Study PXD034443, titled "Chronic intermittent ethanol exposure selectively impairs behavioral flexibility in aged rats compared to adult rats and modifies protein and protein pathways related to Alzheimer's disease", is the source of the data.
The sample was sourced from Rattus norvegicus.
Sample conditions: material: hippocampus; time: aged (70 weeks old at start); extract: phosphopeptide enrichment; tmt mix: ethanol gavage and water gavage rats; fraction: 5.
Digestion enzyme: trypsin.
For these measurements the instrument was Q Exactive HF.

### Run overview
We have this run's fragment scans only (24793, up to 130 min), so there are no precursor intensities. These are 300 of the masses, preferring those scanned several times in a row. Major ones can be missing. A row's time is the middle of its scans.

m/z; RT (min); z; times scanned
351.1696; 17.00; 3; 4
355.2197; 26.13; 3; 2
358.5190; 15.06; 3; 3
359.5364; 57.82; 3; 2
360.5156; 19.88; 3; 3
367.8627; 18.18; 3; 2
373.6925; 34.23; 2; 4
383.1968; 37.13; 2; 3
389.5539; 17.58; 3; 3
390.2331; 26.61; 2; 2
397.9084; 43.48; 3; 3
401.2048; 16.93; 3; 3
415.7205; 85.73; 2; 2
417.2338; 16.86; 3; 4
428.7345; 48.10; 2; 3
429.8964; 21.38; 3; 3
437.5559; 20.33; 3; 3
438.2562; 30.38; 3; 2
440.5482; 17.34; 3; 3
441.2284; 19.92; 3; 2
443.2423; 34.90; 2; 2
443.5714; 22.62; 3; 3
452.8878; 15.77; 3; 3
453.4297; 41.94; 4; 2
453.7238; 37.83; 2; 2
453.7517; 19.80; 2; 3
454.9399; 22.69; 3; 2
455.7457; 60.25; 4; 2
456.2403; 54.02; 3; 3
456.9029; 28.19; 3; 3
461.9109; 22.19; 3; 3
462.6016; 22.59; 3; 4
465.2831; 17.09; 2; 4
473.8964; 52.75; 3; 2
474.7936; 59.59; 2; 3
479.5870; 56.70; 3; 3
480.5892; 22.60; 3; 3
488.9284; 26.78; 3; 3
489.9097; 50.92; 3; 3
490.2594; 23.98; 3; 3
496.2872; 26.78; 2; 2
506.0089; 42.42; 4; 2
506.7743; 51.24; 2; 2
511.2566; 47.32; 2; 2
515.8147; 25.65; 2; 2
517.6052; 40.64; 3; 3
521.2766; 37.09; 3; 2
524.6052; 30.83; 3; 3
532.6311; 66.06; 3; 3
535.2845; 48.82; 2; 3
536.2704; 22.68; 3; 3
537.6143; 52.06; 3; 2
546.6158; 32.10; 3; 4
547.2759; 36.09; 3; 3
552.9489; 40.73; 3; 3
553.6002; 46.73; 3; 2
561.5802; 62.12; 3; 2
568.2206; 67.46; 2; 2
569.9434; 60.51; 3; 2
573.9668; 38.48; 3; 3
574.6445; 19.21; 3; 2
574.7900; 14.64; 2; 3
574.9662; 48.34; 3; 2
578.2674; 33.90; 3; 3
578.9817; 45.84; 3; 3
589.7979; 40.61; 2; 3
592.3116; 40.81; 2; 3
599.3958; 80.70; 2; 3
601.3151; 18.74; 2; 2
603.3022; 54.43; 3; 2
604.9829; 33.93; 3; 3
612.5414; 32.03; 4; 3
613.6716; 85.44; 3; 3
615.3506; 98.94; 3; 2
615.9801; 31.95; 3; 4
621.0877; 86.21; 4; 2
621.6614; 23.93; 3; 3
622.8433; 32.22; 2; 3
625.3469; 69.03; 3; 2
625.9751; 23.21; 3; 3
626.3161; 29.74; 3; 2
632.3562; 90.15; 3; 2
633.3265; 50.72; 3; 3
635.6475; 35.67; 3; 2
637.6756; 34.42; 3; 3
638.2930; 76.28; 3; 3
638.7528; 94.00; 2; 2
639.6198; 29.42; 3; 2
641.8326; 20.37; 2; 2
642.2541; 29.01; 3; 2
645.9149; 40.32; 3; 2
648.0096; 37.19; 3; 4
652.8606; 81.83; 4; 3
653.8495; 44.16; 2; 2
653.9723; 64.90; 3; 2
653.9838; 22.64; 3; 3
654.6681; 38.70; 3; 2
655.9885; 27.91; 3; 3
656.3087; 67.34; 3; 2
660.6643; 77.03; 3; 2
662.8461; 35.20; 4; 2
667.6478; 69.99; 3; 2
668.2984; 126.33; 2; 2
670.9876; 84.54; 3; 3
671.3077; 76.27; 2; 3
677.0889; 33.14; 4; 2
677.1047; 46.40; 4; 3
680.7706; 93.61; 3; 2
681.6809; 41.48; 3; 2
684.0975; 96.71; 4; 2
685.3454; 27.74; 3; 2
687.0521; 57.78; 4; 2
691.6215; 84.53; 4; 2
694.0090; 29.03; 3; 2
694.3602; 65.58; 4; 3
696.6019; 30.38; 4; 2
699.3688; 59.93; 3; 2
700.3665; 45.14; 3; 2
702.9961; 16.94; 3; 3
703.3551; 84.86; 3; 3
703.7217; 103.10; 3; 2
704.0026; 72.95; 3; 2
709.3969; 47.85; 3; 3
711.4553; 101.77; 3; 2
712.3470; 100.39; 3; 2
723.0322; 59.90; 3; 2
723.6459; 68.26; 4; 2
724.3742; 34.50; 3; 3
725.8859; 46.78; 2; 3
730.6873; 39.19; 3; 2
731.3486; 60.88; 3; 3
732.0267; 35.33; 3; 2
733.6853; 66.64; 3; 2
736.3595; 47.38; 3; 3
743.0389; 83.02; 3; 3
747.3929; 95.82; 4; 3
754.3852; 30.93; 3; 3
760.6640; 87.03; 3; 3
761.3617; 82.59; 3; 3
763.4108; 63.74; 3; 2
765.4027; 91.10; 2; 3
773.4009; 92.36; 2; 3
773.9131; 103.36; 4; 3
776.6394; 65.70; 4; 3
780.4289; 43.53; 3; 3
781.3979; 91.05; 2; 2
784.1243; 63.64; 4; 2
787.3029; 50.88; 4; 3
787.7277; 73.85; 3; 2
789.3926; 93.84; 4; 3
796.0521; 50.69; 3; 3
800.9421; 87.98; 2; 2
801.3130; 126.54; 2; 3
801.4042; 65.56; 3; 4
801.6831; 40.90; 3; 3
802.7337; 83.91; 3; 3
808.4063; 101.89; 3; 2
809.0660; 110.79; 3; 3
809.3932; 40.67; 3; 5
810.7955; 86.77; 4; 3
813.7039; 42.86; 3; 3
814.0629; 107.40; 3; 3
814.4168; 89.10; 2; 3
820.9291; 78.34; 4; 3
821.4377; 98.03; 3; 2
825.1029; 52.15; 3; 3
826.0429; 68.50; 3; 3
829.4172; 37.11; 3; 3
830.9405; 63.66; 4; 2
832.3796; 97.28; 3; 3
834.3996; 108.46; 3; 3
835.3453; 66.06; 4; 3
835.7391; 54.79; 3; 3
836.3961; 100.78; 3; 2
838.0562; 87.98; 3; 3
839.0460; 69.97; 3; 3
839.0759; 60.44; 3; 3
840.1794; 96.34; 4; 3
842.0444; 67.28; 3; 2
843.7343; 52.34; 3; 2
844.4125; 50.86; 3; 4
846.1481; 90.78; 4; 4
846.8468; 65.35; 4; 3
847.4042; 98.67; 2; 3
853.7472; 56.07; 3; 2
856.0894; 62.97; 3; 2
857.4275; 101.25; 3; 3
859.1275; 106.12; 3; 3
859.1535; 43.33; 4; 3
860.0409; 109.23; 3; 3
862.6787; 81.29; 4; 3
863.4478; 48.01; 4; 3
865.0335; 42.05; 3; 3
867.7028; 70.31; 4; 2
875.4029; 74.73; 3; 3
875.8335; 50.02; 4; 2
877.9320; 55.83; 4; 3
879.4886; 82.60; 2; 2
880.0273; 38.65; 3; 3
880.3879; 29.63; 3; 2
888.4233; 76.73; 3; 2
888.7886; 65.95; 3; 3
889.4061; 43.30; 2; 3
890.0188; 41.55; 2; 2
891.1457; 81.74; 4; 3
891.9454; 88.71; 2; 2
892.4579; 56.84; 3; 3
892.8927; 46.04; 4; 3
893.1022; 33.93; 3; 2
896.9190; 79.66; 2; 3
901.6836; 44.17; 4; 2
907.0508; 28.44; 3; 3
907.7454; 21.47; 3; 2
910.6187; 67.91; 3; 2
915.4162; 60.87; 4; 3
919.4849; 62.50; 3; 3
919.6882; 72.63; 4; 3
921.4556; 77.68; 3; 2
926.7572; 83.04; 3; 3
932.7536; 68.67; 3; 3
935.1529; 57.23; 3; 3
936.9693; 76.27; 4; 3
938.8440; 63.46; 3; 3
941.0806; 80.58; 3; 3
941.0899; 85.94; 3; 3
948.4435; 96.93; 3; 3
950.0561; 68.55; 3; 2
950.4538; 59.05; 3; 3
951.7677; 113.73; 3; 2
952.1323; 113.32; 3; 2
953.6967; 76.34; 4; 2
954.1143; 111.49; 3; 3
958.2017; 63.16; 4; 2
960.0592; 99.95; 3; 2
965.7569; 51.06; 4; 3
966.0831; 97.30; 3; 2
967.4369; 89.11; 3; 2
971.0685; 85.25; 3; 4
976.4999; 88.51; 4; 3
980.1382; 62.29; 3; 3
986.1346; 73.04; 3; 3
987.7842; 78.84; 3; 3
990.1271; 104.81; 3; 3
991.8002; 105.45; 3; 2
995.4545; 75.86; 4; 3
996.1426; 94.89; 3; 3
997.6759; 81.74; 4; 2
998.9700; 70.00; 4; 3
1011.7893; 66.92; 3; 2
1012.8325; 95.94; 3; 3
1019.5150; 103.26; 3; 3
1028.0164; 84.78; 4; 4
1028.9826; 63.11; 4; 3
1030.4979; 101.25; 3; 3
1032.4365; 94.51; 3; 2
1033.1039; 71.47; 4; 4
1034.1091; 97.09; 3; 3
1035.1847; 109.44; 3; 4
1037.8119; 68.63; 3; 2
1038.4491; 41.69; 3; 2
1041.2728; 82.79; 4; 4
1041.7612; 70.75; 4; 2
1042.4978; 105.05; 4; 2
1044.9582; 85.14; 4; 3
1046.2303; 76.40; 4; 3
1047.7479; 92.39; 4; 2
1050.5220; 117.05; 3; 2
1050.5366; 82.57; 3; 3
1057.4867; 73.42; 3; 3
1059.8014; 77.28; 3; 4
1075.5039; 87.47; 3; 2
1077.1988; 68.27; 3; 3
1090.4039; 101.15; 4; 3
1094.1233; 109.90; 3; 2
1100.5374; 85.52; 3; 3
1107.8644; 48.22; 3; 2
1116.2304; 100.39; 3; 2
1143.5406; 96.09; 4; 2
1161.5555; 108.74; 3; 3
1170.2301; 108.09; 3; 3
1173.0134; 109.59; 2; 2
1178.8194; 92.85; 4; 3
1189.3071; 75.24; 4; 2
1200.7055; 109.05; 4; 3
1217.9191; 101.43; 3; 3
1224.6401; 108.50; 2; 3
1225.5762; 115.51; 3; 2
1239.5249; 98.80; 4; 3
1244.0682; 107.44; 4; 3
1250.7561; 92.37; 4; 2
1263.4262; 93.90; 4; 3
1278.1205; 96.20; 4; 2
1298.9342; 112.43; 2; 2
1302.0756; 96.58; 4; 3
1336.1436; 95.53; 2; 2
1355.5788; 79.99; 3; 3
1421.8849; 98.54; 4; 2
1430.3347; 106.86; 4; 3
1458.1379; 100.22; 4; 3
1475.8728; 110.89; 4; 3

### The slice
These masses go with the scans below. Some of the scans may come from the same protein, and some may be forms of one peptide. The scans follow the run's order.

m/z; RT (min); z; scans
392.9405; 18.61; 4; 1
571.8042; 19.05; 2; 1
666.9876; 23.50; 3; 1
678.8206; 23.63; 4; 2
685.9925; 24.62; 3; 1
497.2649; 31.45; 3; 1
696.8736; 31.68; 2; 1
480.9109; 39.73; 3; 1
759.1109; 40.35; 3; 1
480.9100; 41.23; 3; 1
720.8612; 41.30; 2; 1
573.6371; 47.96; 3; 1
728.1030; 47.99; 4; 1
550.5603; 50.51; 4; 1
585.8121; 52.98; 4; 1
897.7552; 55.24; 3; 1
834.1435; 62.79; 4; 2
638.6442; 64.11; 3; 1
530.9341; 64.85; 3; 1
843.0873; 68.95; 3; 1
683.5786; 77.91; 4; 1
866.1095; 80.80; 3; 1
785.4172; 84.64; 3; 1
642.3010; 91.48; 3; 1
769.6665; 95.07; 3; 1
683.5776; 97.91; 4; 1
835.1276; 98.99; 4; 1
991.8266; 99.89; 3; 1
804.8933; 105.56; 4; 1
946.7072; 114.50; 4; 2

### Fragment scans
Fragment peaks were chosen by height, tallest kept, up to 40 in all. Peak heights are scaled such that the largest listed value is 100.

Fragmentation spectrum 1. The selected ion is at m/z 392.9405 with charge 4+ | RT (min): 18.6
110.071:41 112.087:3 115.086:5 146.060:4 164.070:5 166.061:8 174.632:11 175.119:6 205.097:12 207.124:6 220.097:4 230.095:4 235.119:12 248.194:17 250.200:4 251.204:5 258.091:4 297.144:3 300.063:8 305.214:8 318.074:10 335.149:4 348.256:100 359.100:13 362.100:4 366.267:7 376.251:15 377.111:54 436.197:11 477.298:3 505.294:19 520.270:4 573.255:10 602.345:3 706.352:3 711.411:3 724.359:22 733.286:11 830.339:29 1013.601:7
Fragment ions: [(175.119, "y1 +R"), (335.149, "y2 +C[Carbamidomethyl]"), (436.197, "y3 +T"), (573.255, "y4 +H"), (733.286, "y5 +C[Carbamidomethyl]"), (830.339, "y6 +P"), (376.251, "b1 +[TMTpro]-A"), (505.294, "b2 +E"), (602.345, "b3 +P"), (348.256, "a1"), (477.298, "a2"), (207.124, "internal-PH-CO"), (230.095, "internal-PC[Carbamidomethyl]-CO"), (235.119, "internal-PH"), (258.091, "internal-PC[Carbamidomethyl]"), (110.071, "imm. H"), (112.087, "imm. R-NH3"), (305.214, "intact tag")]
Potential peptides: {"[TMTpro]-AEPHPC[Carbamidomethyl]HTC[Carbamidomethyl]R": "99%"}
From: Protein disulfide isomerase Creld1 (Creld1, Q4V7F2)

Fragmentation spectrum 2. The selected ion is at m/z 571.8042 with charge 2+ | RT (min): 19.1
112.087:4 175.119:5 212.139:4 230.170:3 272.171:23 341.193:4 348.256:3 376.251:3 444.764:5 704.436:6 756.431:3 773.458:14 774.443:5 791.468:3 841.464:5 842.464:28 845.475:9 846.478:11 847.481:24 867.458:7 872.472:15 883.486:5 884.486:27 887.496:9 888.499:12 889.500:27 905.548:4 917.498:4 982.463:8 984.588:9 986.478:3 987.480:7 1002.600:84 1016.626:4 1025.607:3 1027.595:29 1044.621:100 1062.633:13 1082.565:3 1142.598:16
Fragment ions: [(175.119, "y1 +R"), (272.171, "y2 +P"), (376.251, "b1 +[TMTpro]-A"), (704.436, "b4 +ATR"), (341.193, "y3-H3PO4"), (773.458, "b5-H3PO4"), (348.256, "a1"), (1142.598, "parent"), (112.087, "imm. R-NH3")]
Potential peptides: {"[TMTpro]-AATRS[Phospho]PR": "55%", "[TMTpro]-SRVGS[Phospho]PR": "35%"}
More than one peptide fits the precursor and some of the fragments.
From: KN motif and ankyrin repeat domains 3 (Kank3, F7FCJ4), if the peptide is right

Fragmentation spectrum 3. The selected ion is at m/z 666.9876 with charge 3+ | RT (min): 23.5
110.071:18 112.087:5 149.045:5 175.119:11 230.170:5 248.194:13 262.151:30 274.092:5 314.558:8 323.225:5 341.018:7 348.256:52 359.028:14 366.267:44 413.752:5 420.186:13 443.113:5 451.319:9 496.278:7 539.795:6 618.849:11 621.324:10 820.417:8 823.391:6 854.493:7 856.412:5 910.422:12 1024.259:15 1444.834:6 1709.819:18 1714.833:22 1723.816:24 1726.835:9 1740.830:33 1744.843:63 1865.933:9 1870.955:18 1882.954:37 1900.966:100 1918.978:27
Fragment ions: [(175.119, "y1 +R"), (262.151, "y2 +S"), (854.493, "b4"), (496.278, "b5^2 +H"), (539.795, "b6^2 +S"), (621.324, "b7^2 +Y"), (823.391, "y7-H3PO4"), (910.422, "y8-H3PO4"), (820.417, "b11-H3PO4^2"), (110.071, "imm. H"), (112.087, "imm. R-NH3")]
Potential peptides: {"[TMTpro]-RQQHHSYSS[Phospho]LESR": "50%", "[TMTpro]-RQQHHSYS[Phospho]SLESR": "45%"}
Localization is not certain.
From: Protein lin-7 homolog B (Lin7b, Q9Z252)

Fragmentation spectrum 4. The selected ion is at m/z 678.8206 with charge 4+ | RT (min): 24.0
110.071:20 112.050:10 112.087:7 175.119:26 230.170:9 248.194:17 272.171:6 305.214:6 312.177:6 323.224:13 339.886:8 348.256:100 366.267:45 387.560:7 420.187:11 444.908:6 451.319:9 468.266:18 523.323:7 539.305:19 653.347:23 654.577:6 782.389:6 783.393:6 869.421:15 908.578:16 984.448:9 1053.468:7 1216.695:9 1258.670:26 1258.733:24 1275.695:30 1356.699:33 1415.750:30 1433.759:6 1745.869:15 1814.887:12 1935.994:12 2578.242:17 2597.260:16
Fragment ions: [(175.119, "y1 +R"), (312.177, "y2 +H"), (468.266, "y4 +GV"), (539.305, "y5 +A"), (653.347, "y6 +N"), (782.389, "y7 +E"), (869.421, "y8 +S"), (984.448, "y9 +D"), (908.578, "b3 +[TMTpro]-GNK[TMTpro]"), (523.323, "b4^2 +H"), (387.560, "b5^3 +D"), (1275.695, "b6 +D"), (444.908, "b7^3 +G"), (1433.759, "b8 +T"), (1053.468, "y10-H3PO4"), (1258.670, "b6-NH3"), (1415.750, "b8-H2O"), (1745.869, "b11-H3PO4"), (110.071, "imm. H"), (112.087, "imm. R-NH3"), (305.214, "intact tag")]
Potential peptides: {"[TMTpro]-GNK[TMTpro]HDDGTQS[Phospho]DSENAGVHR": "95%"}
From: Centrosomal protein 170 (Cep170, A0A0G2K315)

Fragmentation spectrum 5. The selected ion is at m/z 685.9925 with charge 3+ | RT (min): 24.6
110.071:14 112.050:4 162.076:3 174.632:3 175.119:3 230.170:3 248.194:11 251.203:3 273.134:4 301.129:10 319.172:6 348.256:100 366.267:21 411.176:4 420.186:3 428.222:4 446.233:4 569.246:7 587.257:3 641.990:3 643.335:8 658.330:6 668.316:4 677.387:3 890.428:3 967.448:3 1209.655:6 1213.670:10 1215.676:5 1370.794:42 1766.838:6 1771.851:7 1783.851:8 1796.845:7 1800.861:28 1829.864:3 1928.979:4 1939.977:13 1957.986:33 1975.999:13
Fragment ions: [(319.172, "y3 +SRG"), (967.448, "y9-H3PO4"), (110.071, "imm. H")]
Potential peptides: {"[TMTpro]-RQQHHSYSS[Phospho]LESRG": "20%", "[TMTpro]-RQQHHSYS[Phospho]SLESRG": "20%", "[TMTpro]-RQQHHS[Phospho]YSSLESRG": "20%"}
Localization is not certain.
From: Protein lin-7 homolog B (Lin7b, Q9Z252), if the peptide is right

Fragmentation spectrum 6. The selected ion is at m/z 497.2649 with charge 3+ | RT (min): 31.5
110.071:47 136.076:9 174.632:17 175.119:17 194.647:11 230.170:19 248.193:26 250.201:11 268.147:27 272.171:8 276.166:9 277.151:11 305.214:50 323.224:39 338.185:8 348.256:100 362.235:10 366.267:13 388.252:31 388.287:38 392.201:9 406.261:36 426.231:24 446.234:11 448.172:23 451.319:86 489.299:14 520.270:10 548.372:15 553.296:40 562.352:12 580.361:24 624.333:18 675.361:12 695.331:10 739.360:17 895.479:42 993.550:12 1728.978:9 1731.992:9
Fragment ions: [(451.319, "y1 +K[TMTpro]"), (580.361, "y2 +E"), (406.261, "b1 +[TMTpro]-T"), (553.296, "b2 +M[Oxidation]"), (624.333, "b3 +A"), (739.360, "b4 +D"), (562.352, "y2-H2O"), (489.299, "b2-CH4SO"), (675.361, "b4-CH4SO"), (305.214, "intact tag")]
Potential peptides: {"[TMTpro]-TM[Oxidation]ADGNEK[TMTpro]": "99%"}
From: 14-3-3 protein eta (Ywhah, P68511)

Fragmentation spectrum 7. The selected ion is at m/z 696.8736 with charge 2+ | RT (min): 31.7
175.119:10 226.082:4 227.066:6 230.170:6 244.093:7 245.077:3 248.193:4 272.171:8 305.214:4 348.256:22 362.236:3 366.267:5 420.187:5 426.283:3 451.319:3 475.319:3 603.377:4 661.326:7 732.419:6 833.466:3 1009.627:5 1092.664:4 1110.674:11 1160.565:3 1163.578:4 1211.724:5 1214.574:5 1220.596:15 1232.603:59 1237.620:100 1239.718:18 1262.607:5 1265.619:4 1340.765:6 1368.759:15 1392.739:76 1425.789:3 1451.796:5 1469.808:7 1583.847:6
Fragment ions: [(175.119, "y1 +R"), (661.326, "y5"), (362.236, "b1 +[TMTpro]-G"), (475.319, "b2 +L"), (603.377, "b3 +Q"), (732.419, "b4 +E"), (833.466, "b5 +T"), (1392.739, "parent"), (305.214, "intact tag")]
Potential peptides: {"[TMTpro]-GLQETQQER": "90%"}
From: Neurosecretory protein VGF (Vgf, P20156)

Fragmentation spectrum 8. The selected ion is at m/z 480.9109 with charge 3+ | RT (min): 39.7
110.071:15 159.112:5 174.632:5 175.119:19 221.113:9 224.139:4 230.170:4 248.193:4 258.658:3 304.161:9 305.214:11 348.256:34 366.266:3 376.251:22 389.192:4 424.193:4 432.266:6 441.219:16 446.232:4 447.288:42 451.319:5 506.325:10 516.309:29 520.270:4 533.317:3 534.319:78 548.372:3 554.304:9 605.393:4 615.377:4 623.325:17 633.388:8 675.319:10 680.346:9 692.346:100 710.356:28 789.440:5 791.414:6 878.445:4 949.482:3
Fragment ions: [(175.119, "y1 +R"), (304.161, "y2 +E"), (441.219, "y3 +H"), (221.113, "y3^2"), (554.304, "y4 +L"), (376.251, "b1 +[TMTpro]-A"), (447.288, "b2 +A"), (534.319, "b3 +S"), (633.388, "b4 +V"), (424.193, "y3-NH3"), (623.325, "y5-H3PO4"), (710.356, "y6-H3PO4"), (516.309, "b3-H2O"), (615.377, "b4-H2O"), (789.440, "b6-H3PO4"), (348.256, "a1"), (506.325, "a3"), (605.393, "a4"), (110.071, "imm. H"), (305.214, "intact tag")]
Potential peptides: {"[TMTpro]-AASVSS[Phospho]LHER": "95%", "[TMTpro]-AASVS[Phospho]SLHER": "5%"}
Localization is not certain.
From: Kinesin-like protein KIF1A (Kif1a, F1M4A4)

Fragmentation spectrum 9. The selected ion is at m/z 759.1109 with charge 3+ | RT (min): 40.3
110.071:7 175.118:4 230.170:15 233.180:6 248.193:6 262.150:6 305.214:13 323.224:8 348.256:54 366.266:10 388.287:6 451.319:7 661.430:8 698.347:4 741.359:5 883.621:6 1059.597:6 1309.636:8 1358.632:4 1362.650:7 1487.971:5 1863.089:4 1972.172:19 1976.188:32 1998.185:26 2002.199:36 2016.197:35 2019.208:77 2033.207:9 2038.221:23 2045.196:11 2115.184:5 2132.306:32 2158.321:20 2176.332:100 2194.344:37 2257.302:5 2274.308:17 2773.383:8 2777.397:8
Fragment ions: [(451.319, "y1 +K[TMTpro]"), (883.621, "y2 +K[TMTpro]"), (1487.971, "y5 +K[TMTpro]GD"), (305.214, "intact tag")]
Potential peptides: {"[TMTpro]-S[Phospho]QTSK[TMTpro]GDK[TMTpro]K[TMTpro]": "70%", "[TMTpro]-SQTS[Phospho]K[TMTpro]GDK[TMTpro]K[TMTpro]": "10%", "[TMTpro]-SQT[Phospho]SK[TMTpro]GDK[TMTpro]K[TMTpro]": "5%"}
Localization is not certain.
From: Centrosomal protein 170 (Cep170, A0A0G2K315)

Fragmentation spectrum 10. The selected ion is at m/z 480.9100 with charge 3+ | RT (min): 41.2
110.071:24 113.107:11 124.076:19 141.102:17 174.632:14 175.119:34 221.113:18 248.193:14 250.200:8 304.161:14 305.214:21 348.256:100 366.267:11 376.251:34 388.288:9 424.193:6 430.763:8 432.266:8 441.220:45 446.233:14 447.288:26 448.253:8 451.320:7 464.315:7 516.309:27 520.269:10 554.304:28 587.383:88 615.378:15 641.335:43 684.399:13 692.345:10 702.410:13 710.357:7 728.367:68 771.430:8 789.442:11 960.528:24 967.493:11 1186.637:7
Same precursor as scan 8, but 2 min later. A modification may sit on another residue here, which would move the fragments between the two sites. The peaks in common include scan 8's b1, b2, y1, y2, y3, y3^2 and y4.
Fragment ions: [(175.119, "y1 +R"), (304.161, "y2 +E"), (441.220, "y3 +H"), (221.113, "y3^2"), (554.304, "y4 +L"), (641.335, "y5 +S"), (728.367, "y6 +S"), (376.251, "b1 +[TMTpro]-A"), (447.288, "b2 +A"), (424.193, "y3-NH3"), (710.357, "y6-H2O"), (967.493, "y9-H3PO4"), (516.309, "b3-H3PO4"), (615.378, "b4-H3PO4"), (702.410, "b5-H3PO4"), (789.442, "b6-H3PO4"), (348.256, "a1"), (448.253, "parent-H3PO4^3"), (110.071, "imm. H"), (305.214, "intact tag")]
Potential peptides: {"[TMTpro]-AAS[Phospho]VSSLHER": "99%"}
From: Kinesin-like protein KIF1A (Kif1a, F1M4A4)

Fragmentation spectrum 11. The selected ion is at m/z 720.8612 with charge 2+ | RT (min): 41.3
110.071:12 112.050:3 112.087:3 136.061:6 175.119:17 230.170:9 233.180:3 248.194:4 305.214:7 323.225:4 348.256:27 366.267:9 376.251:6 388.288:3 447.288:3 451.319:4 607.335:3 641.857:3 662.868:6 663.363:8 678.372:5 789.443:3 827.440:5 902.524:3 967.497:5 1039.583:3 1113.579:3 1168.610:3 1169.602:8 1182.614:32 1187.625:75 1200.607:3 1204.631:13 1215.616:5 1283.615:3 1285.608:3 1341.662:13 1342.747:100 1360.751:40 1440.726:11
The same neutral mass as scan 10, at another charge and at about the same time. Recurring here: that scan's b1, b2 and y1.
Fragment ions: [(175.119, "y1 +R"), (827.440, "y7"), (376.251, "b1 +[TMTpro]-A"), (447.288, "b2 +A"), (967.497, "y9-H3PO4"), (789.443, "b6-H3PO4"), (902.524, "b7-H3PO4"), (1039.583, "b8-H3PO4"), (1168.610, "b9-H3PO4"), (348.256, "a1"), (1440.726, "parent"), (110.071, "imm. H"), (112.087, "imm. R-NH3"), (305.214, "intact tag")]
Potential peptides: {"[TMTpro]-AAS[Phospho]VSSLHER": "90%"}
From: Kinesin-like protein KIF1A (Kif1a, F1M4A4)

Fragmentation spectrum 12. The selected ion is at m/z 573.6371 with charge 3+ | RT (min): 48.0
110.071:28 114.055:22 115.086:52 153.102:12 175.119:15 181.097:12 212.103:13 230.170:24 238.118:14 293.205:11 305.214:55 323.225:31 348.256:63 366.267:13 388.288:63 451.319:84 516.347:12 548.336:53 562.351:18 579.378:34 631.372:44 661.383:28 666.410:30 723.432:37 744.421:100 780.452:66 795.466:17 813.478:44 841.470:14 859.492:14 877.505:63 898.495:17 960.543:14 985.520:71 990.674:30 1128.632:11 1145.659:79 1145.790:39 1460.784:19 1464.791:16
Fragment ions: [(451.319, "y1 +K[TMTpro]"), (579.378, "y2 +Q"), (666.410, "y3 +S"), (723.432, "y4 +G"), (780.452, "y5 +G"), (877.505, "y6 +P"), (114.055, "b1 +[Acetyl]-A"), (661.383, "b3 +DK[TMTpro]"), (562.351, "y2-NH3"), (859.492, "y6-H2O"), (960.543, "y7-H3PO4"), (744.421, "b4-H3PO4"), (841.470, "b5-H3PO4"), (898.495, "b6-H3PO4"), (212.103, "internal-PGG"), (305.214, "intact tag")]
Potential peptides: {"[Acetyl]-ADK[TMTpro]T[Phospho]PGGSQK[TMTpro]": "99%"}
From: U2 snRNP-associated SURP motif-containing protein (U2surp, A0A8I5ZXP5)

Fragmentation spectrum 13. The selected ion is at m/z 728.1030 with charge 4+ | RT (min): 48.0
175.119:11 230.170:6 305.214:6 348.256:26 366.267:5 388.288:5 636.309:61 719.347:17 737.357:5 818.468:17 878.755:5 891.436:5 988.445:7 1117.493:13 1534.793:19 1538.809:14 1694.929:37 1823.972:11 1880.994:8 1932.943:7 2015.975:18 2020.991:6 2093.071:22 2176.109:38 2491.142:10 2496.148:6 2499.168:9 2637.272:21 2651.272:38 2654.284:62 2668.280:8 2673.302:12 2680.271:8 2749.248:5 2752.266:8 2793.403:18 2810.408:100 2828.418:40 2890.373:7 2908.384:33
Fragment ions: [(175.119, "y1 +R"), (636.309, "y5"), (818.468, "b4"), (1694.929, "b9"), (1823.972, "b10 +E"), (1880.994, "b11 +G"), (2093.071, "b13 +PD"), (719.347, "y6-H3PO4"), (988.445, "y9-H3PO4"), (1117.493, "y10-H3PO4"), (2176.109, "b14-H3PO4"), (305.214, "intact tag")]
Potential peptides: {"[TMTpro]-LREDNNK[TMTpro]TDEGPDT[Phospho]PSYNR": "90%"}
From: Centrosomal protein 170 (Cep170, A0A0G2K315)

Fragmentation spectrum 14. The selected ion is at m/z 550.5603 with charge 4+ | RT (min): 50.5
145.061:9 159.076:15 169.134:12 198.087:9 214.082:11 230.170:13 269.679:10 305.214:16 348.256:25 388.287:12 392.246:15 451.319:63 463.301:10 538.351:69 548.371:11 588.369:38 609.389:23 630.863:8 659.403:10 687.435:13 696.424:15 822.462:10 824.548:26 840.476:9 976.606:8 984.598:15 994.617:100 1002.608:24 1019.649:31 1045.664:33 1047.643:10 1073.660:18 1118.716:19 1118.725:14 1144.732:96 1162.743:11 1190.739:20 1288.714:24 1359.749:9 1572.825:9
Fragment ions: [(451.319, "y1 +K[TMTpro]"), (538.351, "y2 +S"), (269.679, "y2^2"), (609.389, "y3 +A"), (696.424, "y4 +S"), (840.476, "y6 +SG"), (392.246, "b1 +[TMTpro]-S"), (824.548, "b2 +K[TMTpro]"), (463.301, "b3^2 +T"), (1288.714, "b6 +S[Phospho]PV"), (1359.749, "b7 +A"), (822.462, "y6-H2O"), (994.617, "b4-H3PO4"), (1190.739, "b6-H3PO4"), (1572.825, "b10-H2O"), (145.061, "internal-SG"), (159.076, "internal-AS"), (305.214, "intact tag")]
Potential peptides: {"[TMTpro]-SK[TMTpro]TS[Phospho]PVASGSASK[TMTpro]": "98%"}
From: Centrosomal protein 170 (Cep170, A0A0G2K315)

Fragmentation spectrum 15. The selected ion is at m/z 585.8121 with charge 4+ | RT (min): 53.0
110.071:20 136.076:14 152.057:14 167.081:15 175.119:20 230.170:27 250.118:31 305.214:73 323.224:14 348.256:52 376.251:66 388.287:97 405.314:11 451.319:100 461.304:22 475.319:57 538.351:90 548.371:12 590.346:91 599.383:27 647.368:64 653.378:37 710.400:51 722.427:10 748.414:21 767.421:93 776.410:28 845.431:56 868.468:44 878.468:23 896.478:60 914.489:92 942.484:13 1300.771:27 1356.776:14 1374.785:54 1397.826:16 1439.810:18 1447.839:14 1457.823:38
Fragment ions: [(451.319, "y1 +K[TMTpro]"), (538.351, "y2 +S"), (653.378, "y3 +D"), (710.400, "y4 +G"), (767.421, "y5 +G"), (868.468, "y6 +T"), (1300.771, "y7 +K[TMTpro]"), (1397.826, "y8 +P"), (376.251, "b1 +[TMTpro]-A"), (475.319, "b2 +V"), (590.346, "b3 +N[Deamidated]"), (647.368, "b4 +G"), (776.410, "b5 +E"), (845.431, "b6-H3PO4"), (942.484, "b7-H3PO4"), (1374.785, "b8-H3PO4"), (896.478, "b13-H3PO4^2"), (348.256, "a1"), (748.414, "a5"), (305.214, "intact tag")]
Potential peptides: {"[TMTpro]-AVN[Deamidated]GES[Phospho]PK[TMTpro]TGGDSK[TMTpro]": "90%"}
From: Centrosomal protein 170 (Cep170, A0A0G2K315)

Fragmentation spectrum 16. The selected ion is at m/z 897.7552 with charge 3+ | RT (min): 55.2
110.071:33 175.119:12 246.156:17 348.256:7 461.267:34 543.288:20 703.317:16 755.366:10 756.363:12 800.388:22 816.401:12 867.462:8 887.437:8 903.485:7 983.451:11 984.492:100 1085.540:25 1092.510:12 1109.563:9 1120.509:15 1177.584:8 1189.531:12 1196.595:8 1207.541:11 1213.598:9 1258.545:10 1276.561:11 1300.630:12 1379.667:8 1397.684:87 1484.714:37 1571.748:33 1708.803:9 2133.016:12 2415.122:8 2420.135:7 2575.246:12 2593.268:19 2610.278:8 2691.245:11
Fragment ions: [(175.119, "y1 +R"), (246.156, "y2 +A"), (543.288, "y5 +PAE"), (703.317, "y6 +C[Carbamidomethyl]"), (816.401, "y7 +L"), (887.437, "y8 +A"), (984.492, "y9 +P"), (1085.540, "y10 +T"), (1213.598, "y11 +Q"), (1300.630, "y12 +S"), (1397.684, "y13 +P"), (1484.714, "y14 +S"), (1571.748, "y15 +S"), (1708.803, "y16 +H"), (2133.016, "y20"), (755.366, "b4"), (983.451, "b6 +NN"), (1120.509, "b7 +H"), (1207.541, "b8 +S"), (1379.667, "y13-H2O"), (461.267, "b2-H3PO4"), (1109.563, "b8-H3PO4"), (1189.531, "b8-H2O"), (1196.595, "b9-H3PO4"), (1276.561, "b9-H2O"), (1092.510, "a7"), (2691.245, "parent"), (110.071, "imm. H")]
Potential peptides: {"[TMTpro]-SS[Phospho]PVNNHSSPSQTPALC[Carbamidomethyl]PAEAR": "75%", "[TMTpro]-S[Phospho]SPVNNHSSPSQTPALC[Carbamidomethyl]PAEAR": "25%"}
Localization is not certain.
From: Centrosomal protein 170 (Cep170, A0A0G2K315)

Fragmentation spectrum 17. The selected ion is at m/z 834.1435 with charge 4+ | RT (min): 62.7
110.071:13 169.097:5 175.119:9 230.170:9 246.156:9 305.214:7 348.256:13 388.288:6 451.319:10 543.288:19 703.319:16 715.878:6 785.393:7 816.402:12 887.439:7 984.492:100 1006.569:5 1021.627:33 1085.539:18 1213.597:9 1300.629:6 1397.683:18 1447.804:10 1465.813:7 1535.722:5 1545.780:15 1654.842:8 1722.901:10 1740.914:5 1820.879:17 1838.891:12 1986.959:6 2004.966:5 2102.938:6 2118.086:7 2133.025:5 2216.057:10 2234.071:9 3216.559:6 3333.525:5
Fragment ions: [(175.119, "y1 +R"), (246.156, "y2 +A"), (543.288, "y5 +PAE"), (703.319, "y6 +C[Carbamidomethyl]"), (816.402, "y7 +L"), (887.439, "y8 +A"), (984.492, "y9 +P"), (1085.539, "y10 +T"), (1213.597, "y11 +Q"), (1300.629, "y12 +S"), (1397.683, "y13 +P"), (715.878, "b7^2"), (1021.627, "b4-H3PO4"), (2102.938, "b13-NH3"), (169.097, "internal-PA"), (110.071, "imm. H"), (305.214, "intact tag")]
Potential peptides: {"[TMTpro]-QK[TMTpro]SS[Phospho]PVN[Deamidated]NHS[Phospho]SPSQTPALC[Carbamidomethyl]PAEAR with an M+1 precursor": "65%", "[TMTpro]-QK[TMTpro]SS[Phospho]PVNN[Deamidated]HS[Phospho]SPSQTPALC[Carbamidomethyl]PAEAR with an M+1 precursor": "10%", "[TMTpro]-QK[TMTpro]SS[Phospho]PVNNHSS[Phospho]PSQTPALC[Carbamidomethyl]PAEAR with an M+2 precursor": "5%"}
From: Centrosomal protein 170 (Cep170, A0A0G2K315)

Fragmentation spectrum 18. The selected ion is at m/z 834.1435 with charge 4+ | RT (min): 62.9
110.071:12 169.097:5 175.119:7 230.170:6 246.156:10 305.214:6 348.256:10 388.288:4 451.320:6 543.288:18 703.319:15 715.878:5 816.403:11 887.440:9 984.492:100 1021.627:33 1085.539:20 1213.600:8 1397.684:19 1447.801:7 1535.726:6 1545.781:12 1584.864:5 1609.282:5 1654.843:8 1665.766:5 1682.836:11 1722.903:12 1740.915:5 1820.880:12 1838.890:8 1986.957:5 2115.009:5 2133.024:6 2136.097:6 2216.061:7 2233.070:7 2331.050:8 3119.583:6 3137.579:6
Fragment ions: [(175.119, "y1 +R"), (246.156, "y2 +A"), (543.288, "y5 +PAE"), (703.319, "y6 +C[Carbamidomethyl]"), (816.403, "y7 +L"), (887.440, "y8 +A"), (984.492, "y9 +P"), (1085.539, "y10 +T"), (1213.600, "y11 +Q"), (1397.684, "y13 +PS"), (715.878, "b7^2"), (1021.627, "b4-H3PO4"), (2331.050, "b15-H2O"), (169.097, "internal-PA"), (110.071, "imm. H"), (305.214, "intact tag")]
Potential peptides: {"[TMTpro]-QK[TMTpro]SS[Phospho]PVN[Deamidated]NHS[Phospho]SPSQTPALC[Carbamidomethyl]PAEAR with an M+1 precursor": "50%", "[TMTpro]-QK[TMTpro]SS[Phospho]PVNNHSS[Phospho]PSQTPALC[Carbamidomethyl]PAEAR with an M+2 precursor": "20%", "[TMTpro]-QK[TMTpro]SS[Phospho]PVNN[Deamidated]HS[Phospho]SPSQTPALC[Carbamidomethyl]PAEAR with an M+1 precursor": "10%"}
From: Centrosomal protein 170 (Cep170, A0A0G2K315), if the peptide is right

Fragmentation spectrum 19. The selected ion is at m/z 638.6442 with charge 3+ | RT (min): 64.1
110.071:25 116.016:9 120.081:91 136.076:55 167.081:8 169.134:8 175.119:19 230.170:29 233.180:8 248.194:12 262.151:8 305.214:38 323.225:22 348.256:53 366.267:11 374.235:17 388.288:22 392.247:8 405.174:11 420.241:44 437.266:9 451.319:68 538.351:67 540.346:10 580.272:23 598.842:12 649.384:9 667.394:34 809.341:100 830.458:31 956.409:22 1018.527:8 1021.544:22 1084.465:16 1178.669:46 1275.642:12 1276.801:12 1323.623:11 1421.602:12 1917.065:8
Fragment ions: [(451.319, "y1 +K[TMTpro]"), (538.351, "y2 +S"), (667.394, "y3 +E"), (830.458, "y4 +Y"), (420.241, "b1 +[TMTpro]-N[Deamidated]"), (580.272, "b2 +C[Carbamidomethyl]"), (809.341, "b4 +ND"), (956.409, "b5 +F"), (1084.465, "b6 +Q"), (649.384, "y3-H2O"), (392.247, "a1"), (120.081, "imm. F"), (136.076, "imm. Y"), (305.214, "intact tag")]
Potential peptides: {"[TMTpro]-N[Deamidated]C[Carbamidomethyl]NDFQYESK[TMTpro]": "99%"}
From: 14-3-3 protein eta (Ywhah, P68511)

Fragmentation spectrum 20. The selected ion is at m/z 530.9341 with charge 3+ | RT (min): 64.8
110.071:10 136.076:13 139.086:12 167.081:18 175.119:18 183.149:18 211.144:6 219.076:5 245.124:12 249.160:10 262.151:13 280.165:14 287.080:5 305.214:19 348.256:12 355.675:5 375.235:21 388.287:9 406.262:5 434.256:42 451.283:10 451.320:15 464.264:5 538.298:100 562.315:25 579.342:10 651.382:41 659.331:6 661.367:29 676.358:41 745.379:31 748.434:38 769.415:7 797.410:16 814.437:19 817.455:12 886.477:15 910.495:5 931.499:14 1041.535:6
Fragment ions: [(175.119, "y1 +R"), (262.151, "y2 +S"), (375.235, "y3 +I"), (538.298, "y4 +Y"), (651.382, "y5 +I"), (748.434, "y6 +P"), (434.256, "b1 +[TMTpro]-E"), (562.315, "b2 +Q"), (676.358, "b3 +N"), (245.124, "y2-NH3"), (817.455, "y7-H3PO4"), (931.499, "y8-H3PO4"), (659.331, "b3-NH3"), (745.379, "b4-H3PO4"), (406.262, "a1"), (183.149, "internal-PI-CO"), (211.144, "internal-PI"), (136.076, "imm. Y"), (305.214, "intact tag")]
Potential peptides: {"[TMTpro]-EQNS[Phospho]PIYISR": "99%"}
From: Protein lin-7 homolog B (Lin7b, Q9Z252) (or a close relative)

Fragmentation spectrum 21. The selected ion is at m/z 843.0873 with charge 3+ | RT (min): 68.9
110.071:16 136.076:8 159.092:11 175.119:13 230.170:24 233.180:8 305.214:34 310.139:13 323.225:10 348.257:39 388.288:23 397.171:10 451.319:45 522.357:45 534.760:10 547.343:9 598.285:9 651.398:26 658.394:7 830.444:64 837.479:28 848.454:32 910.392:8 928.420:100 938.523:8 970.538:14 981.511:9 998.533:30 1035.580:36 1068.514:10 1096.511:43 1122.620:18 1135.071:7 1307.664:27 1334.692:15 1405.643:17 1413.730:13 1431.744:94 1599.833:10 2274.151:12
Fragment ions: [(451.319, "y1 +K[TMTpro]"), (522.357, "y2 +A"), (651.398, "y3 +E"), (837.479, "y4 +W"), (938.523, "y5 +T"), (1035.580, "y6 +P"), (1122.620, "y7 +S"), (1334.692, "y9 +PD"), (1431.744, "y10 +P"), (1599.833, "y12 +PA"), (928.420, "b5"), (1096.511, "b7 +PA"), (1405.643, "b10 +PPD"), (1413.730, "y10-H2O"), (658.394, "b3-H3PO4"), (830.444, "b5-H3PO4"), (998.533, "b7-H3PO4"), (1307.664, "b10-H3PO4"), (1068.514, "a7"), (310.139, "internal-PPD"), (397.171, "internal-PPDS"), (159.092, "imm. W"), (305.214, "intact tag")]
Potential peptides: {"[TMTpro]-QRS[Phospho]GDPAPPDSPTWEAK[TMTpro]": "99%"}
From: Splicing factor, arginine/serine-rich 19 (Scaf1, Q63624)

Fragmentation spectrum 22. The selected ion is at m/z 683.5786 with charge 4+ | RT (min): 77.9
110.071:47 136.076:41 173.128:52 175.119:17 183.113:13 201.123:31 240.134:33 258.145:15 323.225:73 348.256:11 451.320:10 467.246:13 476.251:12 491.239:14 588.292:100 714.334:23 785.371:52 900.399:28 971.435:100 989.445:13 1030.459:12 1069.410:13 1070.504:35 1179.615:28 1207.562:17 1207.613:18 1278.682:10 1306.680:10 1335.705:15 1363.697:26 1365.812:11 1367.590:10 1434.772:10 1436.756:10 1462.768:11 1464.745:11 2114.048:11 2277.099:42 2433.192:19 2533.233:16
Fragment ions: [(175.119, "y1 +R"), (491.239, "y4 +GMQ"), (588.292, "y5 +P"), (1069.410, "y10"), (714.334, "y7-H3PO4"), (785.371, "y8-H3PO4"), (900.399, "y9-H3PO4"), (971.435, "y10-H3PO4"), (1070.504, "y11-H3PO4"), (1207.562, "y12-H3PO4"), (1367.590, "y13-H3PO4"), (173.128, "internal-LS-CO"), (183.113, "internal-LS-H2O"), (201.123, "internal-LS"), (240.134, "internal-TGV-H2O"), (258.145, "internal-TGV"), (110.071, "imm. H"), (136.076, "imm. Y")]
Potential peptides: {"[TMTpro]-VTGVYELSLC[Carbamidomethyl]HVADAGS[Phospho]PGMQR": "90%"}
From: Kinesin-like protein KIF1A (Kif1a, F1M4A4)

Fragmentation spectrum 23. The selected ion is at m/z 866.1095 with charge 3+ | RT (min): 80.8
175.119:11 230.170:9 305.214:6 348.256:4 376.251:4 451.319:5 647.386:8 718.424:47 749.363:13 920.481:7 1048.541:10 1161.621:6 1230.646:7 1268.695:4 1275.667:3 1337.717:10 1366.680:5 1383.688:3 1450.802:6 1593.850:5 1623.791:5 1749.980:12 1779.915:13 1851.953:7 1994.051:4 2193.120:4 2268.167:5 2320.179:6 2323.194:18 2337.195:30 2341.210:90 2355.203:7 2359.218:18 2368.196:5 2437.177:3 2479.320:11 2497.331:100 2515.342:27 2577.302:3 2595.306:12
Fragment ions: [(175.119, "y1 +R"), (647.386, "y5"), (718.424, "y6 +A"), (920.481, "y8 +SD"), (1048.541, "y9 +Q"), (1161.621, "y10 +I"), (376.251, "b1 +[TMTpro]-A"), (749.363, "b4 +EED"), (1268.695, "b6 +SK[TMTpro]"), (1230.646, "y11-H3PO4"), (1749.980, "y13-H3PO4"), (1994.051, "y15-H3PO4"), (1337.717, "b7-H3PO4"), (1450.802, "b8-H3PO4"), (1851.953, "b12-H3PO4"), (348.256, "a1"), (305.214, "intact tag")]
Potential peptides: {"[TMTpro]-AEEDSK[TMTpro]S[Phospho]IQSDAPVYLR": "98%"}
From: Centrosomal protein 170 (Cep170, A0A0G2K315)

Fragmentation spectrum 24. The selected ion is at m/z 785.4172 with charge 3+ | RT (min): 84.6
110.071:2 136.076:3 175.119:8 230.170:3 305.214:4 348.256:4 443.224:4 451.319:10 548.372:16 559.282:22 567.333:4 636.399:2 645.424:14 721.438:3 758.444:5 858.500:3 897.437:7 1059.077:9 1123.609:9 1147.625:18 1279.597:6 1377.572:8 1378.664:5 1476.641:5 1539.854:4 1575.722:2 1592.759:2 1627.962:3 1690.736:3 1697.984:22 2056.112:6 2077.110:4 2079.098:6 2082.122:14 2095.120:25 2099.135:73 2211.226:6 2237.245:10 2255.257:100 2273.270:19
Fragment ions: [(175.119, "y1 +R"), (559.282, "y5"), (567.333, "b8^2"), (758.444, "b12^2"), (1123.609, "y11-H3PO4"), (1697.984, "b14-H3PO4"), (2082.122, "b18-H3PO4"), (305.214, "intact tag")]
Potential peptides: {"[TMTpro]-GNSTLTVRPTLALS[Phospho]PGTER": "60%"}
From: SET binding factor 2 (Sbf2, A0A8I6A009), if the peptide is right

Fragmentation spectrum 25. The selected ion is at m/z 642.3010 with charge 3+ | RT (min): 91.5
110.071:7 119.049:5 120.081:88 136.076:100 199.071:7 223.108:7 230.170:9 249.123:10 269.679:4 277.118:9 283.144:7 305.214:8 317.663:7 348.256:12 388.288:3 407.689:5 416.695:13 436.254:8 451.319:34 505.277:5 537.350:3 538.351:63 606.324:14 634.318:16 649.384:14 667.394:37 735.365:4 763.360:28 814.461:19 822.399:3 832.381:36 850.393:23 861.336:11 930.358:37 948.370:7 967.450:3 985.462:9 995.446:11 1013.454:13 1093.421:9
Fragment ions: [(451.319, "y1 +K[TMTpro]"), (538.351, "y2 +S"), (269.679, "y2^2"), (667.394, "y3 +E"), (814.461, "y4 +F"), (436.254, "b1 +[TMTpro]-M"), (861.336, "b4 +S[Phospho]EE"), (948.370, "b5 +S"), (649.384, "y3-H2O"), (505.277, "b2-H3PO4"), (634.318, "b3-H3PO4"), (763.360, "b4-H3PO4"), (850.393, "b5-H3PO4"), (930.358, "b5-H2O"), (1013.454, "b6-H3PO4"), (1093.421, "b6-H2O"), (249.123, "internal-FE-CO"), (277.118, "internal-FE"), (120.081, "imm. F"), (136.076, "imm. Y"), (305.214, "intact tag")]
Potential peptides: {"[TMTpro]-MS[Phospho]EESYFESK[TMTpro]": "99%"}
From: Mitogen-activated protein kinase kinase kinase 20 (Map3k20, A0A8I5Y262)

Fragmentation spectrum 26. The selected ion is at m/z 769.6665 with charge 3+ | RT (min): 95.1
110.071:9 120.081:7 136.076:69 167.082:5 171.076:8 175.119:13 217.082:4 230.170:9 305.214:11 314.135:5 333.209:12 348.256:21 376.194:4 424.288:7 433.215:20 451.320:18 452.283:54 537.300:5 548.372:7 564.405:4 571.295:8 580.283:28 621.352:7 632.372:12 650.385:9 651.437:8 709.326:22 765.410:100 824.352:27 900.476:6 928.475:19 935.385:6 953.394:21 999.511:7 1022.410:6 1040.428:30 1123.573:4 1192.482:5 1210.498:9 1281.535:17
Fragment ions: [(175.119, "y1 +R"), (376.194, "y3 +SN"), (433.215, "y4 +G"), (580.283, "y5 +F"), (709.326, "y6 +E"), (824.352, "y7 +D"), (953.394, "y8 +E"), (1040.428, "y9 +S"), (452.283, "b1 +[TMTpro]-F"), (650.385, "b3 +PT"), (765.410, "b4 +D"), (928.475, "b5 +Y"), (999.511, "b6 +A"), (935.385, "y8-H2O"), (1022.410, "y9-H2O"), (1210.498, "y11-H3PO4"), (1281.535, "y12-H3PO4"), (632.372, "b3-H2O"), (424.288, "a1"), (900.476, "a5"), (217.082, "internal-TD"), (314.135, "internal-PTD"), (120.081, "imm. F"), (136.076, "imm. Y"), (305.214, "intact tag")]
Potential peptides: {"[TMTpro]-FPTDYAS[Phospho]TSEDEFGSNR": "60%", "[TMTpro]-FPTDYAST[Phospho]SEDEFGSNR": "30%", "[TMTpro]-FPTDYASTS[Phospho]EDEFGSNR": "5%"}
Localization is not certain.
From: Centrosomal protein 170 (Cep170, A0A0G2K315)

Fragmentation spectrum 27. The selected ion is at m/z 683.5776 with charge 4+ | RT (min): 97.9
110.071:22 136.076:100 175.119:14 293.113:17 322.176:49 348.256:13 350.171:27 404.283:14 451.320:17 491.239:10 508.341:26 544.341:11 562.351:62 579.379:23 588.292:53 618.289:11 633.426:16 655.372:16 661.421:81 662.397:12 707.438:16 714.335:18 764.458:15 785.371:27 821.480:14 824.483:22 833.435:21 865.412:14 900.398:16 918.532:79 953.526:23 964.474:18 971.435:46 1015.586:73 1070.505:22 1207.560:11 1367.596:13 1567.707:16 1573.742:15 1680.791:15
The same precursor as scan 22, but 20 min later. Shared peaks include that scan's y1, y4 and y5.
Fragment ions: [(175.119, "y1 +R"), (491.239, "y4 +GMQ"), (588.292, "y5 +P"), (404.283, "b1 +[TMTpro]-V"), (562.351, "b3 +TG"), (661.421, "b4 +V"), (824.483, "b5 +Y"), (953.526, "b6 +E"), (714.335, "y7-H3PO4"), (785.371, "y8-H3PO4"), (900.398, "y9-H3PO4"), (971.435, "y10-H3PO4"), (1070.505, "y11-H3PO4"), (1207.560, "y12-H3PO4"), (1367.596, "y13-H3PO4"), (1567.707, "y15-H3PO4"), (1680.791, "y16-H3PO4"), (544.341, "b3-H2O"), (633.426, "a4"), (293.113, "internal-YE"), (110.071, "imm. H"), (136.076, "imm. Y")]
Potential peptides: {"[TMTpro]-VTGVYELSLC[Carbamidomethyl]HVADAGS[Phospho]PGMQR": "99%"}
From: Kinesin-like protein KIF1A (Kif1a, F1M4A4)

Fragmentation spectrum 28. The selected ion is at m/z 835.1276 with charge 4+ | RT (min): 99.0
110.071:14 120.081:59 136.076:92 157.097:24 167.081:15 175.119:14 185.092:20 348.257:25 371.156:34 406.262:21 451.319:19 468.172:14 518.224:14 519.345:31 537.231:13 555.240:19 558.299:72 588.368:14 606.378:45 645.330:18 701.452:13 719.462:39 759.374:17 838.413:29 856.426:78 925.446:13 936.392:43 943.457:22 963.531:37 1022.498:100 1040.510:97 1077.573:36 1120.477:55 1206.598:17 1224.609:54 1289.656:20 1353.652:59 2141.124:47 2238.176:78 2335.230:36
Fragment ions: [(175.119, "y1 +R"), (558.299, "y6"), (645.330, "y7 +S"), (759.374, "y8 +N"), (856.426, "y9 +P"), (1120.477, "y11 +PS[Phospho]"), (406.262, "b1 +[TMTpro]-T"), (519.345, "b2 +I"), (606.378, "b3 +S"), (719.462, "b4 +I"), (963.531, "b6 +DE"), (1077.573, "b7 +N"), (1224.609, "b8 +M[Oxidation]"), (1353.652, "b9 +E"), (838.413, "y9-H2O"), (925.446, "y10-H3PO4"), (1022.498, "y11-H3PO4"), (588.368, "b3-H2O"), (701.452, "b4-H2O"), (1206.598, "b8-H2O"), (1289.656, "b9-CH4SO"), (157.097, "internal-PS-CO"), (167.081, "internal-PS-H2O"), (185.092, "internal-PS"), (371.156, "internal-PTGD"), (518.224, "internal-PTGDF"), (555.240, "internal-PSPTGD"), (120.081, "imm. F"), (136.076, "imm. Y")]
Potential peptides: {"[TMTpro]-TISIDENM[Oxidation]EPSPTGDFYPS[Phospho]PNSPAAGSR": "75%", "[TMTpro]-TISIDENM[Oxidation]EPS[Phospho]PTGDFYPSPNSPAAGSR": "20%"}
Localization is not certain.
From: Nuclear factor 1 (Nfib, A0ABK0M4W7)

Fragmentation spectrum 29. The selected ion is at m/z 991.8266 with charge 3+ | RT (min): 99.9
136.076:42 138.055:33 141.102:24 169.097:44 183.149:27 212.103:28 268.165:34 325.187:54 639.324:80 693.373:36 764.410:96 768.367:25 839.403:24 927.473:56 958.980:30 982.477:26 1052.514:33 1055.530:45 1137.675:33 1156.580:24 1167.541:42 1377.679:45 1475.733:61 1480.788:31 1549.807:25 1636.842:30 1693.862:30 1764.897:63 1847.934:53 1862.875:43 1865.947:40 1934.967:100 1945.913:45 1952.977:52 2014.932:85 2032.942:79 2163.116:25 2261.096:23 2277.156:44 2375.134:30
Fragment ions: [(1137.675, "b5"), (1480.788, "b9"), (1862.875, "b13"), (2261.096, "b17"), (2375.134, "b18 +N"), (1549.807, "b10-H3PO4"), (1636.842, "b11-H3PO4"), (1693.862, "b12-H3PO4"), (1764.897, "b13-H3PO4"), (1865.947, "b14-H3PO4"), (1945.913, "b14-H2O"), (1952.977, "b15-H3PO4"), (2032.942, "b15-H2O"), (2163.116, "b17-H3PO4"), (2277.156, "b18-H3PO4"), (268.165, "internal-PAV"), (325.187, "internal-PIN")]
Potential peptides: {"[TMTpro]-EK[TMTpro]EAAGGNDS[Phospho]SGATSPINPAVALE": "40%", "[TMTpro]-EK[TMTpro]EAAGGNDSS[Phospho]GATSPINPAVALE": "30%", "[TMTpro]-EK[TMTpro]EAAGGNDSSGATS[Phospho]PINPAVALE": "15%"}
Localization is not certain.
From: Neural cell adhesion molecule L1 (L1cam, Q05695)

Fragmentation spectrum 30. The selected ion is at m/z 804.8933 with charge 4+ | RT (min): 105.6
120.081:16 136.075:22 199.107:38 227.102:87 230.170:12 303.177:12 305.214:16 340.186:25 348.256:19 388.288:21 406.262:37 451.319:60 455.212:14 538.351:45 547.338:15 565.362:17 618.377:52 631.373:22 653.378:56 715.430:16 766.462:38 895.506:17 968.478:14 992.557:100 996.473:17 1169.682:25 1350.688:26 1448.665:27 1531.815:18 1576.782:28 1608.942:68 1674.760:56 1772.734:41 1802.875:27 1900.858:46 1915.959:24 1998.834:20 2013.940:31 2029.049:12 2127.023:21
Fragment ions: [(451.319, "y1 +K[TMTpro]"), (538.351, "y2 +S"), (653.378, "y3 +D"), (766.462, "y4 +L"), (895.506, "y5 +E"), (992.557, "y6 +P"), (406.262, "b1 +[TMTpro]-T"), (631.373, "b3 +PQ"), (1772.734, "b12"), (1998.834, "b14 +PE"), (1448.665, "b10-H3PO4"), (1674.760, "b12-H3PO4"), (1900.858, "b14-H3PO4"), (2013.940, "b15-H3PO4"), (2127.023, "b16-H3PO4"), (199.107, "internal-PE-CO"), (227.102, "internal-PE"), (340.186, "internal-PEL"), (455.212, "internal-PELD"), (305.214, "intact tag")]
Potential peptides: {"[TMTpro]-TPQPC[Carbamidomethyl]S[Phospho]RPAS[Phospho]PEPELLPELDSK[TMTpro]": "99%"}
From: Kinesin-like protein KIF1A (Kif1a, F1M4A4)

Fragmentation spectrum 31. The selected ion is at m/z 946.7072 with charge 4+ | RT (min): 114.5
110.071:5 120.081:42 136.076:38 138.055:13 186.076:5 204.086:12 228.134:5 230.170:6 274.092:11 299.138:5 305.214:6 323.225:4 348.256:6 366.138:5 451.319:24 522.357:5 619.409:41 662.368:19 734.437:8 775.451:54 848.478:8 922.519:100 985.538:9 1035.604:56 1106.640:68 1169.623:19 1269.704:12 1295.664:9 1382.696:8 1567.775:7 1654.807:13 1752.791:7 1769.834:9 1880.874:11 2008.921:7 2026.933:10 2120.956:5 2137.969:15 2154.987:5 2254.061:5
Fragment ions: [(451.319, "y1 +K[TMTpro]"), (522.357, "y2 +A"), (619.409, "y3 +P"), (734.437, "y4 +D"), (848.478, "y5 +N"), (985.538, "y6 +H"), (1169.623, "y8 +PS"), (1752.791, "y14"), (662.368, "b3 +[TMTpro]-ELD"), (775.451, "b4 +L"), (922.519, "b5 +F"), (1035.604, "b6 +L"), (1106.640, "b7 +A"), (1269.704, "b8 +Y"), (1295.664, "y10-H3PO4"), (1382.696, "y11-H3PO4"), (1567.775, "y13-H3PO4"), (1654.807, "y14-H3PO4"), (1769.834, "y15-H3PO4"), (2026.933, "y17-H3PO4"), (2154.987, "y18-H3PO4"), (2254.061, "y19-H3PO4"), (228.134, "internal-VQ"), (110.071, "imm. H"), (120.081, "imm. F"), (136.076, "imm. Y"), (305.214, "intact tag")]
Potential peptides: {"[TMTpro]-ELDLFLAYYVQEQDSGQSGS[Phospho]PSHNDPAK[TMTpro]": "90%", "[TMTpro]-ELDLFLAYYVQEQDSGQS[Phospho]GSPSHNDPAK[TMTpro]": "5%"}
Localization is not certain.
From: Nuclear factor 1 (Nfib, A0ABK0M4W7)

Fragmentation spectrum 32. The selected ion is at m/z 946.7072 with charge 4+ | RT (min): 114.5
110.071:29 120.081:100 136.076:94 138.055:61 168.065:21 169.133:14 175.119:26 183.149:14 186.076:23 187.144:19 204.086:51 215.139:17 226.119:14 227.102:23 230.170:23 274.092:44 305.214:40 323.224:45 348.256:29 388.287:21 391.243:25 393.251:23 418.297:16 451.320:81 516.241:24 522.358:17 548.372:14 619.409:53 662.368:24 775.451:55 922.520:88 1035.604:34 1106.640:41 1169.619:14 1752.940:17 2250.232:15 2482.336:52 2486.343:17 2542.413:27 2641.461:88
Fragment ions: [(451.320, "y1 +K[TMTpro]"), (522.358, "y2 +A"), (619.409, "y3 +P"), (1169.619, "y8"), (662.368, "b3 +[TMTpro]-ELD"), (775.451, "b4 +L"), (922.520, "b5 +F"), (1035.604, "b6 +L"), (1106.640, "b7 +A"), (110.071, "imm. H"), (120.081, "imm. F"), (136.076, "imm. Y"), (305.214, "intact tag")]
Potential peptides: {"[TMTpro]-ELDLFLAYYVQEQDSGQSGS[Phospho]PSHNDPAK[TMTpro]": "35%", "[TMTpro]-ELDLFLAYY[Phospho]VQEQDSGQSGSPSHNDPAK[TMTpro]": "15%", "[TMTpro]-ELDLFLAYYVQEQDS[Phospho]GQSGSPSHNDPAK[TMTpro]": "15%", "[TMTpro]-ELDLFLAYYVQEQDSGQS[Phospho]GSPSHNDPAK[TMTpro]": "10%"}
Localization is not certain.
From: Nuclear factor 1 (Nfib, A0ABK0M4W7), if the peptide is right

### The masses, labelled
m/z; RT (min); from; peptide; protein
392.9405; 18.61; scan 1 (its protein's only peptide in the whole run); [TMTpro]-AEPHPC[Carbamidomethyl]HTC[Carbamidomethyl]R; Creld1 (rests on one peptide)
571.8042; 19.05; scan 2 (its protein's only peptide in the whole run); [TMTpro]-AATRS[Phospho]PR (uncertain); Kank3, if the peptide is right (rests on one peptide)
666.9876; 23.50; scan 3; [TMTpro]-RQQHHSYSS[Phospho]LESR (site uncertain); Lin7b
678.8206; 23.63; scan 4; [TMTpro]-GNK[TMTpro]HDDGTQS[Phospho]DSENAGVHR; Cep170
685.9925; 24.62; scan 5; [TMTpro]-RQQHHSYSS[Phospho]LESRG (only a guess); Lin7b, if the peptide is right
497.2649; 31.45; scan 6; [TMTpro]-TM[Oxidation]ADGNEK[TMTpro]; Ywhah
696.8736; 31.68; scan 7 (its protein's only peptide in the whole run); [TMTpro]-GLQETQQER; Vgf (rests on one peptide)
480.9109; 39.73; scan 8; [TMTpro]-AASVSS[Phospho]LHER (site uncertain); Kif1a
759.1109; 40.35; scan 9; [TMTpro]-S[Phospho]QTSK[TMTpro]GDK[TMTpro]K[TMTpro] (site uncertain); Cep170
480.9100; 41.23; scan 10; [TMTpro]-AAS[Phospho]VSSLHER; Kif1a
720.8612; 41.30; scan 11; [TMTpro]-AAS[Phospho]VSSLHER; Kif1a
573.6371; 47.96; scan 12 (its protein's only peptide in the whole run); [Acetyl]-ADK[TMTpro]T[Phospho]PGGSQK[TMTpro]; U2surp (rests on one peptide)
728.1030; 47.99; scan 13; [TMTpro]-LREDNNK[TMTpro]TDEGPDT[Phospho]PSYNR; Cep170
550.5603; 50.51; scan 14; [TMTpro]-SK[TMTpro]TS[Phospho]PVASGSASK[TMTpro]; Cep170
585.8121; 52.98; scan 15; [TMTpro]-AVN[Deamidated]GES[Phospho]PK[TMTpro]TGGDSK[TMTpro]; Cep170
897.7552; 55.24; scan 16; [TMTpro]-SS[Phospho]PVNNHSSPSQTPALC[Carbamidomethyl]PAEAR (site uncertain); Cep170
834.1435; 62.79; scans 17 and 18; [TMTpro]-QK[TMTpro]SS[Phospho]PVN[Deamidated]NHS[Phospho]SPSQTPALC[Carbamidomethyl]PAEAR with an M+1 precursor (modification uncertain); Cep170
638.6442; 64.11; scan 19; [TMTpro]-N[Deamidated]C[Carbamidomethyl]NDFQYESK[TMTpro]; Ywhah
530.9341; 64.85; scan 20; [TMTpro]-EQNS[Phospho]PIYISR; Lin7b (or a close relative)
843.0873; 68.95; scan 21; [TMTpro]-QRS[Phospho]GDPAPPDSPTWEAK[TMTpro]; Scaf1
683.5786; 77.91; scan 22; [TMTpro]-VTGVYELSLC[Carbamidomethyl]HVADAGS[Phospho]PGMQR; Kif1a
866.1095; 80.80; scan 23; [TMTpro]-AEEDSK[TMTpro]S[Phospho]IQSDAPVYLR; Cep170
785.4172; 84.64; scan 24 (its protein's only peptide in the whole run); [TMTpro]-GNSTLTVRPTLALS[Phospho]PGTER (uncertain); Sbf2, if the peptide is right (rests on one peptide)
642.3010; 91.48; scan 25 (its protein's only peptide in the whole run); [TMTpro]-MS[Phospho]EESYFESK[TMTpro]; Map3k20 (rests on one peptide)
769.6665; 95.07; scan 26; [TMTpro]-FPTDYAS[Phospho]TSEDEFGSNR (site uncertain); Cep170
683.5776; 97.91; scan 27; [TMTpro]-VTGVYELSLC[Carbamidomethyl]HVADAGS[Phospho]PGMQR; Kif1a
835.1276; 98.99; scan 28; [TMTpro]-TISIDENM[Oxidation]EPSPTGDFYPS[Phospho]PNSPAAGSR (site uncertain); Nfib
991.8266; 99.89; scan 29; [TMTpro]-EK[TMTpro]EAAGGNDS[Phospho]SGATSPINPAVALE (site uncertain); L1cam
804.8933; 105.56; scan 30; [TMTpro]-TPQPC[Carbamidomethyl]S[Phospho]RPAS[Phospho]PEPELLPELDSK[TMTpro]; Kif1a
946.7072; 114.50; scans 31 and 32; [TMTpro]-ELDLFLAYYVQEQDSGQSGS[Phospho]PSHNDPAK[TMTpro] (site uncertain); Nfib

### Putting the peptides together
- Scans 3 and 20: 2 peptides of Protein lin-7 homolog B (Lin7b, Q9Z252). These scans cover residues 112-121 and 194-206 of its 207 residues. 1 of the peptides could also come from a close relative. Scan 5 may belong here too.
- Scans 4, 9, 13, 14, 15, 16, 17, 23 and 26: 9 peptides of Centrosomal protein 170 (Cep170, A0A0G2K315). These scans cover residues 349-365, 369-387, 759-772, 872-880, 961-979, 1128-1140, 1285-1301 and 1581-1604 of its 1650 residues. Scan 18 may belong here too.
- Scans 6 and 19: 2 peptides of 14-3-3 protein eta (Ywhah, P68511). These scans cover residues 70-77 and 111-120 of its 246 residues.
- Scans 8, 10, 11, 22, 27 and 30: 3 peptides of Kinesin-like protein KIF1A (Kif1a, F1M4A4). These scans cover residues 423-432, 1338-1359 and 1540-1561 of its 1707 residues.
- Scans 28 and 31: 2 peptides of Nuclear factor 1 (Nfib, A0ABK0M4W7). These scans cover residues 175-202 and 274-301 of its 570 residues. Scan 32 may belong here too.